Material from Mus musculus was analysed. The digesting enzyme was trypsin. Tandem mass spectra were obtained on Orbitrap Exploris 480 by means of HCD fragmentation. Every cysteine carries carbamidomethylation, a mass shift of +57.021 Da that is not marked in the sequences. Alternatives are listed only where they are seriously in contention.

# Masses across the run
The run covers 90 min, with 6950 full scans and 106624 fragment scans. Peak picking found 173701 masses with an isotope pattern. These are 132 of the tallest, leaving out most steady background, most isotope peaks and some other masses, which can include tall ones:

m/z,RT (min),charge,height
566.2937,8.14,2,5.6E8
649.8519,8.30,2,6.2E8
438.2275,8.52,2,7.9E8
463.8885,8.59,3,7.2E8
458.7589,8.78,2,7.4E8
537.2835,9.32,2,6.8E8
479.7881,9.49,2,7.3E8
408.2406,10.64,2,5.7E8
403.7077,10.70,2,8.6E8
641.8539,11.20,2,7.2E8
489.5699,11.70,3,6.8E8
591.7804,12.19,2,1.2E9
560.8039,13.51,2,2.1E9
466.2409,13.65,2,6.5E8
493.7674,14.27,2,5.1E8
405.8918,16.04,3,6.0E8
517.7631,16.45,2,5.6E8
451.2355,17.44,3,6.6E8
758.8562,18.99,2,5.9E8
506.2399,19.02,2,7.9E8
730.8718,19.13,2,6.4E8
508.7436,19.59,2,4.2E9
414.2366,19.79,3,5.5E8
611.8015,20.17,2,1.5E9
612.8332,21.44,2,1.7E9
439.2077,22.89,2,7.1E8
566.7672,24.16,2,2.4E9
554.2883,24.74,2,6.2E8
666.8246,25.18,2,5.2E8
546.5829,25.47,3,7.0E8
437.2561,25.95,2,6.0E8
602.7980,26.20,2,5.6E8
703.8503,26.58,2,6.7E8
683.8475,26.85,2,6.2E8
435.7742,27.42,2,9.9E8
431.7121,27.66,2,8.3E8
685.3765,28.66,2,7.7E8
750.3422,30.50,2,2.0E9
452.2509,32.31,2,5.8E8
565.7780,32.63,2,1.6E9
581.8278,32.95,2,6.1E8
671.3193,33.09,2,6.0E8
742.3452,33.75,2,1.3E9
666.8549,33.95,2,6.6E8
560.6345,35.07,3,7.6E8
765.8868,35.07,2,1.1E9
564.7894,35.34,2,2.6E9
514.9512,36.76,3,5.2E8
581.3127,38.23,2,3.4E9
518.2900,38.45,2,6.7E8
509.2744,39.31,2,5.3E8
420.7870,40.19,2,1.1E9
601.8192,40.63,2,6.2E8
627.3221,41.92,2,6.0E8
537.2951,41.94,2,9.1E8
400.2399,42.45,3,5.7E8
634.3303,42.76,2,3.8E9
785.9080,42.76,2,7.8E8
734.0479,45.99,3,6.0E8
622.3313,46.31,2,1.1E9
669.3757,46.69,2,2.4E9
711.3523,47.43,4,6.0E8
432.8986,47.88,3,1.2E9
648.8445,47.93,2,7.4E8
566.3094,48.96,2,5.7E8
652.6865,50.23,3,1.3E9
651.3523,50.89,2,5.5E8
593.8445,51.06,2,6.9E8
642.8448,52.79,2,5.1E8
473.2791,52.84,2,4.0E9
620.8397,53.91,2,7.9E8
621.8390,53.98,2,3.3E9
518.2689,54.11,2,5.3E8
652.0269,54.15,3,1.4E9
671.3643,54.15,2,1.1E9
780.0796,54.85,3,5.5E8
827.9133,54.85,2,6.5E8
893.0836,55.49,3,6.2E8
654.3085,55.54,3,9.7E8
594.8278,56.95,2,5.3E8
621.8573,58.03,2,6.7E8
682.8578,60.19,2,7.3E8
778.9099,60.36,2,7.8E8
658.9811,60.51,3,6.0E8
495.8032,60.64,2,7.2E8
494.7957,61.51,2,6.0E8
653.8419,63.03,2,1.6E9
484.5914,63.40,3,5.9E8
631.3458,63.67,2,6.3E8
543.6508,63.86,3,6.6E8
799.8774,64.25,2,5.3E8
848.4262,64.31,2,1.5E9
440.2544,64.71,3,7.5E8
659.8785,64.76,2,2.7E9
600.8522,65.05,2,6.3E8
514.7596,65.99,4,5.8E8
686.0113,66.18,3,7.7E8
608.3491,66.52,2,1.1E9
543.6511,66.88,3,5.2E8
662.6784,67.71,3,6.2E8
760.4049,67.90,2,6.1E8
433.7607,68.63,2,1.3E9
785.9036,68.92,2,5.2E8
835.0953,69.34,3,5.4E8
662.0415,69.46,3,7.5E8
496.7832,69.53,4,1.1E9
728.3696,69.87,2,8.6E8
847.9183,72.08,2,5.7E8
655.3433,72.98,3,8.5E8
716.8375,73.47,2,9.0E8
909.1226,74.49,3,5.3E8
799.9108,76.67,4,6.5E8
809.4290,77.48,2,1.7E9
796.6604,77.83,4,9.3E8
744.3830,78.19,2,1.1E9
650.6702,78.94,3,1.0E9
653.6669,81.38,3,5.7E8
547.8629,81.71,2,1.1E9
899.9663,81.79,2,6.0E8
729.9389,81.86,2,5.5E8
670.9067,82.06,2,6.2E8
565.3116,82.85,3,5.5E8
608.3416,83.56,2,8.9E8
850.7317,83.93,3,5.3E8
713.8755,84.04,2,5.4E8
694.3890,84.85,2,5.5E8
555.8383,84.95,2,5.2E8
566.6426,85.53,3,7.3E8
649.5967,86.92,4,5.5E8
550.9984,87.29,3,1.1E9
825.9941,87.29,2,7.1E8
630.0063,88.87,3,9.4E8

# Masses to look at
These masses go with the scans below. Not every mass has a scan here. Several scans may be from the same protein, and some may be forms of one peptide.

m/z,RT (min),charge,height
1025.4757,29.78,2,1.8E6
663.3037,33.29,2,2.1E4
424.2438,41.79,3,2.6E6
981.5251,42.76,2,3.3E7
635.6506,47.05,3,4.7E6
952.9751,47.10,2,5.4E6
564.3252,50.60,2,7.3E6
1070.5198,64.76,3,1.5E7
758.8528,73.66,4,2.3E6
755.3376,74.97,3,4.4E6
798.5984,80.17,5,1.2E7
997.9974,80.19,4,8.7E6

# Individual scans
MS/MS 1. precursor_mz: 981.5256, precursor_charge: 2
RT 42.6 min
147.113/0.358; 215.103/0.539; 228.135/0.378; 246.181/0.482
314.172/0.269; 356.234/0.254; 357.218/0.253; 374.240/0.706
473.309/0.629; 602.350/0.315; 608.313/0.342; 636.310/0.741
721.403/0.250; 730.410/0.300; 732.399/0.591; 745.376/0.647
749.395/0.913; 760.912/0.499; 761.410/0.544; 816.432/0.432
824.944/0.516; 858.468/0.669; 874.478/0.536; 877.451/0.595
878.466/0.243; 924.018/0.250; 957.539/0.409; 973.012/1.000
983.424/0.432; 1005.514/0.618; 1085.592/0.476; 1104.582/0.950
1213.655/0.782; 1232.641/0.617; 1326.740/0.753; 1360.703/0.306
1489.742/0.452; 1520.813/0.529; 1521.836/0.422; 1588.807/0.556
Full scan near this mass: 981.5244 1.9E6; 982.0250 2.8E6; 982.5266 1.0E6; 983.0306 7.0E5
Peak assignments:
mz,ion
147.113,y1 +K
246.181,y2 +V
374.240,y3 +Q
473.309,y4 +V
602.350,y5 +E
730.410,y6 +Q
858.468,y7 +Q
957.539,y8 +V
1085.592,y9 +Q
1213.655,y10 +Q
1326.740,y11 +L
732.399,y12++ +H
1520.813,y13 +G
760.912,y13++
824.944,y14++ +Q
874.478,y15++ +V
924.018,y16++ +V
215.103,b2 +DV
314.172,b3 +V
636.310,b6 +QGH
749.395,b7 +L
877.451,b8 +Q
1005.514,b9 +Q
1104.582,b10 +V
1232.641,b11 +Q
1360.703,b12 +Q
1489.742,b13 +E
745.376,b13++
1588.807,b14 +V
816.432,y14-NH3++
608.313,b11-NH3++
721.403,a7
973.012,p-NH3++
228.135,int VQ
761.410,y13++ M+1
ID: DVVQGHLQQVQQEVQVK (prob. 99%)
From: Microtubule-actin cross-linking factor 1, isoforms 1/2/3/4 (Macf1, Q9QXZ0)

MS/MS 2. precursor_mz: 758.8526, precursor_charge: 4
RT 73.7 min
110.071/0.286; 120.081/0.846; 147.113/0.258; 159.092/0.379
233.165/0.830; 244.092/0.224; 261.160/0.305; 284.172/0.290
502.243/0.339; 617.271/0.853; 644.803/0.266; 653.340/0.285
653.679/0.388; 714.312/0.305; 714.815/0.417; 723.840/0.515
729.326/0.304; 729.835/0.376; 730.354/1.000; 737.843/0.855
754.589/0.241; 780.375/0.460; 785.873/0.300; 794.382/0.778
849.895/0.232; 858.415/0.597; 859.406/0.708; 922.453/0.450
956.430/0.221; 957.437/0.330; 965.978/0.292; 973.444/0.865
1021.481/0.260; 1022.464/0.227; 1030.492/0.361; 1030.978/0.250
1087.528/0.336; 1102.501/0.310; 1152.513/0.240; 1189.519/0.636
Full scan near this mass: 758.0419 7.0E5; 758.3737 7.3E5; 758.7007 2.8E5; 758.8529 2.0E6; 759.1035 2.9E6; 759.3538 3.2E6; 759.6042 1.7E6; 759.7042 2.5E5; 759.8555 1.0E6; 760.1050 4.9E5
Peak assignments:
mz,ion
147.113,y1 +K
284.172,y2 +H
502.243,y4 +SM
617.271,y5 +D
730.354,y6 +L
859.406,y7 +E
973.444,y8 +N
1102.501,y9 +E
1189.519,y10 +S
261.160,b2 +FL
644.803,b10++
737.843,b11++ +W
794.382,b12++ +L
858.415,b13++ +Q
922.453,b14++ +Q
1030.492,b16++ +SE
956.430,y8-NH3
714.312,y12-H2O++
714.815,y12-NH3++
729.326,b11-NH3++
785.873,b12-NH3++
849.895,b13-NH3++
957.437,b15-NH3++
1021.481,b16-H2O++
233.165,a2
754.589,p-NH3++++
244.092,int QD
110.071,imm H
120.081,imm F
159.092,imm W
ID: FLQDHKEFENWLQQSENELDSMHK (prob. 99%)
From: Microtubule-actin cross-linking factor 1, isoforms 1/2/3/4 (Macf1, Q9QXZ0)

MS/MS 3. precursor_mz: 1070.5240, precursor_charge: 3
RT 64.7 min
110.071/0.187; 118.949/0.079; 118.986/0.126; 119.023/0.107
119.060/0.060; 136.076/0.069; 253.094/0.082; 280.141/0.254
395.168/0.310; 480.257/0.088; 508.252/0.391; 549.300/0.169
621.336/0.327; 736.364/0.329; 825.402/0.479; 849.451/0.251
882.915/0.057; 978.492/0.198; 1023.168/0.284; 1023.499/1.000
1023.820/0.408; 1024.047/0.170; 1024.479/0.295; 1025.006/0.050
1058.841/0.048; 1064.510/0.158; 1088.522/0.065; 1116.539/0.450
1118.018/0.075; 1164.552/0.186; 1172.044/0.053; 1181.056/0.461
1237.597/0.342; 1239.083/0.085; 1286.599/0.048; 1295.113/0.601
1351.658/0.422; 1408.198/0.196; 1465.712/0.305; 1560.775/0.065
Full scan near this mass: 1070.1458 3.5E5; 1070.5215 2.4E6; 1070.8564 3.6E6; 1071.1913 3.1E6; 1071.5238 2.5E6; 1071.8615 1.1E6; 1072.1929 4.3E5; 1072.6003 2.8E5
Peak assignments:
mz,ion
549.300,y5
825.402,y14++
882.915,y15++ +D
1023.499,y18++ +PAL
1116.539,y20++ +GE
1181.056,y21++ +E
1237.597,y22++ +I
1295.113,y23++ +D
1351.658,y24++ +L
1408.198,y25++ +L
1465.712,y26++ +D
1023.168,y27+++ +H
280.141,b3 +AAH
395.168,b4 +D
508.252,b5 +L
621.336,b6 +L
736.364,b7 +D
849.451,b8 +I
978.492,b9 +E
1164.552,b11 +GE
1172.044,y21-H2O++
1286.599,y23-NH3++
480.257,a5
1064.510,p-H2O+++
253.094,int HD
110.071,imm H
ID: AAHDLLDIEGEPALDCRPIQETTDSISSR (prob. 90%)
From: Microtubule-actin cross-linking factor 1, isoforms 1/2/3/4 (Macf1, Q9QXZ0)

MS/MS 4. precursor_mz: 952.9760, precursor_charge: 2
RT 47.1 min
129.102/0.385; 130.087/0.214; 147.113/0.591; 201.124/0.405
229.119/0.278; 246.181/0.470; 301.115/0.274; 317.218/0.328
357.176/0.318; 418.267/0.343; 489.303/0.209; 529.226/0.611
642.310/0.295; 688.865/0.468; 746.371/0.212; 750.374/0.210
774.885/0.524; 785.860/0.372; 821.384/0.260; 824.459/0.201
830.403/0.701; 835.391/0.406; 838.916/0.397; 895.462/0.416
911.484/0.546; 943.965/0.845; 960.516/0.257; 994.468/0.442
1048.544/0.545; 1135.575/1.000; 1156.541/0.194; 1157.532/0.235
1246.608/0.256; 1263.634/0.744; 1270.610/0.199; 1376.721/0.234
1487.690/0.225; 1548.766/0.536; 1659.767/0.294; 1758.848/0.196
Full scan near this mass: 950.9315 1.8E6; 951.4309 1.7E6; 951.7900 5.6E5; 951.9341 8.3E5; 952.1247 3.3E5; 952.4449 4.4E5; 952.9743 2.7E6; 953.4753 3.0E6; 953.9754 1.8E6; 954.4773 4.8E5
Peak assignments:
mz,ion
147.113,y1 +K
246.181,y2 +V
317.218,y3 +A
418.267,y4 +T
489.303,y5 +A
824.459,y8 +TSF
911.484,y9 +S
1048.544,y10 +H
1135.575,y11 +S
1263.634,y12 +Q
1376.721,y13 +I
688.865,y13++
746.371,y14++ +D
1548.766,y15 +G
774.885,y15++
838.916,y16++ +Q
895.462,y17++ +L
229.119,b2 +DL
357.176,b3 +Q
529.226,b5 +GD
642.310,b6 +I
994.468,b9 +QSH
1487.690,b14
1659.767,b16 +TA
129.102,y1-H2O
130.087,y1-NH3
1246.608,y12-NH3
830.403,y16-NH3++
785.860,b15-H2O++
821.384,b16-H2O++
201.124,a2
943.965,p-H2O++
301.115,int QGD
ID: DLQGDIQSHSTSFATAVK (prob. 99%)
From: Microtubule-actin cross-linking factor 1, isoforms 1/2/3/4 (Macf1, Q9QXZ0)

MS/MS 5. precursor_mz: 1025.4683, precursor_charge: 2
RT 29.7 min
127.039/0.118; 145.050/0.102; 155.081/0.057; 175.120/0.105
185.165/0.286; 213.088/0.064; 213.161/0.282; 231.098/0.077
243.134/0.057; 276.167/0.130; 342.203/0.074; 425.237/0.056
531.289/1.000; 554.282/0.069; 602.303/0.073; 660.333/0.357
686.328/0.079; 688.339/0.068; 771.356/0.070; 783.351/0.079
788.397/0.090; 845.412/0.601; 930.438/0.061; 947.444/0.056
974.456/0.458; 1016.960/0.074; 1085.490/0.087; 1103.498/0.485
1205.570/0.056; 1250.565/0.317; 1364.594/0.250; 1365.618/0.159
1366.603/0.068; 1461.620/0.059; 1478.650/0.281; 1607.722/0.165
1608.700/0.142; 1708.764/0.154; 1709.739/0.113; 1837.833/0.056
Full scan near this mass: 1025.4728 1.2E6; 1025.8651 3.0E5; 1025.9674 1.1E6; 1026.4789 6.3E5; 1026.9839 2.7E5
Peak assignments:
mz,ion
175.120,y1 +R
276.167,y2 +T
531.289,y5 +PSA
660.333,y6 +E
788.397,y7 +Q
845.412,y8 +G
974.456,y9 +E
1103.498,y10 +E
1250.565,y11 +F
1364.594,y12 +N
1478.650,y13 +N
1708.764,y15 +TE
213.161,b2 +VL
342.203,b3 +E
686.328,b6 +TEN
947.444,b8 +NF
771.356,y7-NH3
1085.490,y10-H2O
1461.620,y13-NH3
425.237,b4-H2O
554.282,b5-H2O
783.351,b7-NH3
185.165,a2
1016.960,p-NH3++
213.088,int ET-H2O
231.098,int ET
243.134,int LE
ID: VLETENNFEEGQEPSATR (prob. 90%)
From: Microtubule-actin cross-linking factor 1, isoforms 1/2/3/4 (Macf1, Q9QXZ0)

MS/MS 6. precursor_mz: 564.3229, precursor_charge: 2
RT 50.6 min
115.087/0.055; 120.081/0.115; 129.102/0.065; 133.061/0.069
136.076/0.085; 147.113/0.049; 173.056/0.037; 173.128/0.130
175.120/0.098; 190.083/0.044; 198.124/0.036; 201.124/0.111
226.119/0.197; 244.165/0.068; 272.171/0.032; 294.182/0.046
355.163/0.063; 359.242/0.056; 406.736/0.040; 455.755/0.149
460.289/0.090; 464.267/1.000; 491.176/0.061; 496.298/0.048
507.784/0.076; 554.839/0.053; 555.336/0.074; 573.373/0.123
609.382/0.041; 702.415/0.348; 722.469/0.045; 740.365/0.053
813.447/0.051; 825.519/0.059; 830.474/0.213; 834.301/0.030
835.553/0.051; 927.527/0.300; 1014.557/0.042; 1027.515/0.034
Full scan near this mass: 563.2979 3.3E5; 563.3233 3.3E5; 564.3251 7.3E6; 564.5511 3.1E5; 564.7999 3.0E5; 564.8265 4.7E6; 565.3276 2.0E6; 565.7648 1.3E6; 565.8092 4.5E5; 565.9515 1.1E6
Peak assignments:
mz,ion
175.120,y1 +R
359.242,y3 +AL
460.289,y4 +T
573.373,y5 +L
702.415,y6 +E
830.474,y7 +Q
927.527,y8 +P
464.267,y8++
1014.557,y9 +S
507.784,y9++
201.124,b2 +LS
813.447,y7-NH3
406.736,y7-H2O++
455.755,y8-NH3++
173.128,a2
198.124,int PQ-CO
226.119,int PQ
355.163,int PQE
ID: LSPQELTALR (prob. 90%)
From: Microtubule-actin cross-linking factor 1, isoforms 1/2/3/4 (Macf1, Q9QXZ0)

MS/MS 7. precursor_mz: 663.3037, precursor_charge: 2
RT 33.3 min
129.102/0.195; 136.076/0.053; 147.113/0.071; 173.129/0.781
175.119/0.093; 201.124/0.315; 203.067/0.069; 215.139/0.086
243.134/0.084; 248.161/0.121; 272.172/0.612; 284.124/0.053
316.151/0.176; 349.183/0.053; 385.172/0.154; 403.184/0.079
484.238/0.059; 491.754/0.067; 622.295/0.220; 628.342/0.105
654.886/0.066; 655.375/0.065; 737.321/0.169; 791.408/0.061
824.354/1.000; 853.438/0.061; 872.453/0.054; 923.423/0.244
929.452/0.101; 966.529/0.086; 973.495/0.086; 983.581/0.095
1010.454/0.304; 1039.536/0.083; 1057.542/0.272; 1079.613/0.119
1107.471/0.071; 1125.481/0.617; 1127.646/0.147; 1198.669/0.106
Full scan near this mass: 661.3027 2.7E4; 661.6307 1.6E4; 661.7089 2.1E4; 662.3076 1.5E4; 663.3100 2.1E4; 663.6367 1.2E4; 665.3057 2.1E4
Peak assignments:
mz,ion
175.119,y1 +R
349.183,y3 +SS
622.295,y5 +SW
737.321,y6 +D
824.354,y7 +S
923.423,y8 +V
1010.454,y9 +S
1125.481,y10 +D
201.124,b2 +SL
316.151,b3 +D
403.184,b4 +S
1107.471,y10-H2O
385.172,b4-H2O
484.238,b5-H2O
173.129,a2
203.067,int DS
ID: SLDSVSDSWSSR (prob. 99%)
From: Microtubule-actin cross-linking factor 1, isoforms 1/2/3/4 (Macf1, Q9QXZ0)

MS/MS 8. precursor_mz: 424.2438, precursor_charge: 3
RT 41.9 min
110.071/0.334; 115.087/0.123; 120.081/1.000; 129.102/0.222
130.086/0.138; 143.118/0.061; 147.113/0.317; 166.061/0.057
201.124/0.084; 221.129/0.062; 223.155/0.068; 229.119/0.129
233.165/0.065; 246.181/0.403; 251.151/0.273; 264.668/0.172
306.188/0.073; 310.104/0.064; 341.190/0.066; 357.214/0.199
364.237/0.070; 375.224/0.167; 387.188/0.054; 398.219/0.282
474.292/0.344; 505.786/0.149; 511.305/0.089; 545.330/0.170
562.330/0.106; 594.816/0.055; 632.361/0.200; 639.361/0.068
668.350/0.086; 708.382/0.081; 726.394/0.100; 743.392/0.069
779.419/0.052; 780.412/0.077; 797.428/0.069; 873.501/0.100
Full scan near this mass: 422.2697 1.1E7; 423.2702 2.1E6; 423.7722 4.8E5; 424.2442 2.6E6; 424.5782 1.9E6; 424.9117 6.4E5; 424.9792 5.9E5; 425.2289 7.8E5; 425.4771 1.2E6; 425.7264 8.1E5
Peak assignments:
mz,ion
147.113,y1 +K
246.181,y2 +V
375.224,y3 +E
474.292,y4 +V
545.330,y5 +A
632.361,y6 +S
873.501,y8 +LQ
505.786,y9++ +H
562.330,y10++ +L
398.219,b3 +FLH
511.305,b4 +L
639.361,b5 +Q
726.394,b6 +S
797.428,b7 +A
129.102,y1-H2O
130.086,y1-NH3
357.214,y3-H2O
743.392,y7-NH3
708.382,b6-H2O
779.419,b7-H2O
780.412,b7-NH3
233.165,a2
201.124,int VE-CO
223.155,int LH-CO
229.119,int VE
251.151,int LH
364.237,int LHL
387.188,int SAVE
110.071,imm H
120.081,imm F
ID: FLHLQSAVEVK (prob. 99%)
From: Microtubule-actin cross-linking factor 1, isoforms 1/2/3/4 (Macf1, Q9QXZ0)

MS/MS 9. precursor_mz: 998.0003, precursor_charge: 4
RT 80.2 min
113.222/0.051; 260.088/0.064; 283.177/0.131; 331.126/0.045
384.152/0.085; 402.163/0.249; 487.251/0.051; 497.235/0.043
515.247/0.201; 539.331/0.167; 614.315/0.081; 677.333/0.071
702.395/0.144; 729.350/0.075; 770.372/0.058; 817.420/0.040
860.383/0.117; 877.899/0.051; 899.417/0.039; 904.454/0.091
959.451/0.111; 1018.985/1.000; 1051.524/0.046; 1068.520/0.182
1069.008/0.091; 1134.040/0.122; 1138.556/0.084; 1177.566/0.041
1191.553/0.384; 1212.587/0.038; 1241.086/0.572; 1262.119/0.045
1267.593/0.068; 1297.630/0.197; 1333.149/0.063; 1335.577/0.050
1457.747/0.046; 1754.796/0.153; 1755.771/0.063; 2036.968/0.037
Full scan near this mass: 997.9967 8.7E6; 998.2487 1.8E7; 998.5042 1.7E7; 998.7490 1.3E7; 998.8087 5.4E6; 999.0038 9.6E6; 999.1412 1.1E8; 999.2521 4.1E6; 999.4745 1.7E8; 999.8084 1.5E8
Peak assignments:
mz,ion
2036.968,y17
1018.985,y17++
1212.587,y21++
1262.119,y22++ +V
677.333,b11++
ID: HQELLSQQQNFIVATQSVQSFLDQHSHNLTPEER (prob. 60%); or other (prob. 40%)
From: Microtubule-actin cross-linking factor 1, isoforms 1/2/3/4 (Macf1, Q9QXZ0), if the peptide is right

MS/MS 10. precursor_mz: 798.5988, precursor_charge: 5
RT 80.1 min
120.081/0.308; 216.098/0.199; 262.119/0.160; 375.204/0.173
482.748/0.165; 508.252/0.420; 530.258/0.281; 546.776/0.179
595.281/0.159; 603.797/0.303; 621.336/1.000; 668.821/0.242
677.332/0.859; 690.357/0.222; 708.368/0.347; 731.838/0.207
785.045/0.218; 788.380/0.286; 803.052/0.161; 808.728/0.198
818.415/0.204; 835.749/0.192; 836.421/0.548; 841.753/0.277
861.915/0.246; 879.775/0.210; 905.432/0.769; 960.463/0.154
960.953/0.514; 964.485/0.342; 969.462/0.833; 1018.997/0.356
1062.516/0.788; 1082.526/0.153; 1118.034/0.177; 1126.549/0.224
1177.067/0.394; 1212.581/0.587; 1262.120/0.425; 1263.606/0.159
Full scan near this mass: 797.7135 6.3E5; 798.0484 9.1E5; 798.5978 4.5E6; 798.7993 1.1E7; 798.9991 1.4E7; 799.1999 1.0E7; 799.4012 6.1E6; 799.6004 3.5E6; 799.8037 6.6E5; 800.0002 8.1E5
Peak assignments:
mz,ion
530.258,y4
1082.526,y9
731.838,y12++ +DQH
788.380,y13++ +L
861.915,y14++ +F
905.432,y15++ +S
969.462,y16++ +Q
1018.997,y17++ +V
1062.516,y18++ +S
1126.549,y19++ +Q
1177.067,y20++ +T
785.045,y20+++
1212.581,y21++ +A
808.728,y21+++
1262.120,y22++ +V
841.753,y22+++
508.252,b4
621.336,b5 +L
708.368,b6 +S
836.421,b7 +Q
964.485,b8 +Q
482.748,b8++
546.776,b9++ +Q
603.797,b10++ +N
677.332,b11++ +F
960.463,y16-H2O++
960.953,y16-NH3++
1118.034,y19-NH3++
690.357,b6-H2O
818.415,b7-H2O
595.281,b10-NH3++
668.821,b11-NH3++
216.098,int SQ
262.119,int NF
375.204,int NFI
120.081,imm F
ID: HQELLSQQQNFIVATQSVQSFLDQHSHNLTPEER (prob. 99%)
From: Microtubule-actin cross-linking factor 1, isoforms 1/2/3/4 (Macf1, Q9QXZ0)

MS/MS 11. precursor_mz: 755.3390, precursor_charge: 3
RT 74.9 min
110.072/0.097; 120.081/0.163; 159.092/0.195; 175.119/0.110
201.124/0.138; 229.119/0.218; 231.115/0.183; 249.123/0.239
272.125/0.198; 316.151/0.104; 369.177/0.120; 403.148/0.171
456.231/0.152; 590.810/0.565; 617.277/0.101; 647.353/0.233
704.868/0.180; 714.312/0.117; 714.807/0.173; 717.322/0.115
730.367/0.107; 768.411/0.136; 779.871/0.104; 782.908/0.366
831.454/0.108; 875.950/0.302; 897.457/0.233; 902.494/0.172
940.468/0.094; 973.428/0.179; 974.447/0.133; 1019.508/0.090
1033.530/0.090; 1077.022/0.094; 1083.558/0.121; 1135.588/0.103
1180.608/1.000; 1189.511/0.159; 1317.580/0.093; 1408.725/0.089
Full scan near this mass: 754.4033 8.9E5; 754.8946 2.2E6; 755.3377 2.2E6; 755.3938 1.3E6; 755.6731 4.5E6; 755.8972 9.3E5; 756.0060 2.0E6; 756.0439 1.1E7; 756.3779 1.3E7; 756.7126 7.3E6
Relative to scan 2, this peptide measures about 768.39 Da lighter. Shared peaks include that scan's y5, y6, y8 and y10.
Peak assignments:
mz,ion
617.277,y5
730.367,y6 +L
973.428,y8 +NE
1189.511,y10 +SE
1317.580,y11 +Q
779.871,y13++ +LQ
714.312,y12-H2O++
714.807,y12-NH3++
249.123,a2
110.072,imm H
120.081,imm F
159.092,imm W
ID: EFENWLQQSENELDSMHK (prob. 90%)
From: Microtubule-actin cross-linking factor 1, isoforms 1/2/3/4 (Macf1, Q9QXZ0)
Probable co-eluting peptide: IDSAEWGVDLPSVEAQLGSHR/3 at m/z 756.04, with y1 175.119, b2 229.119, b3 316.151, y4 456.231, y7 768.411, y8 897.457, y10 1083.558, y11 1180.608, y13 1408.725

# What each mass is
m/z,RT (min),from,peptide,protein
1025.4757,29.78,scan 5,VLETENNFEEGQEPSATR,Macf1
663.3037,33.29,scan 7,SLDSVSDSWSSR,Macf1
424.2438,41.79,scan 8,FLHLQSAVEVK,Macf1
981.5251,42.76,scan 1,DVVQGHLQQVQQEVQVK,Macf1
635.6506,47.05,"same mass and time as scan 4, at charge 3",DLQGDIQSHSTSFATAVK,Macf1
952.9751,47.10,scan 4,DLQGDIQSHSTSFATAVK,Macf1
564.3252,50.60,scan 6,LSPQELTALR,Macf1
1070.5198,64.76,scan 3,AAHDLLDIEGEPALDCRPIQETTDSISSR,Macf1
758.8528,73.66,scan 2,FLQDHKEFENWLQQSENELDSMHK,Macf1
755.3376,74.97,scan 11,EFENWLQQSENELDSMHK,Macf1
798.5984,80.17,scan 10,HQELLSQQQNFIVATQSVQSFLDQHSHNLTPEER,Macf1
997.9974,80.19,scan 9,HQELLSQQQNFIVATQSVQSFLDQHSHNLTPEER (uncertain),"Macf1, if the peptide is right"

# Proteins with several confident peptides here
- Scans 1, 2, 3, 4, 5, 6, 7, 8, 10 and 11: 10 peptides of Microtubule-actin cross-linking factor 1, isoforms 1/2/3/4 (Macf1, Q9QXZ0). These scans cover residues 3419-3441, 3554-3570, 3622-3639, 3652-3661, 3778-3811, 3849-3872, 3911-3928 and 4026-4054 of its 7354 residues. Scan 9 may belong here too.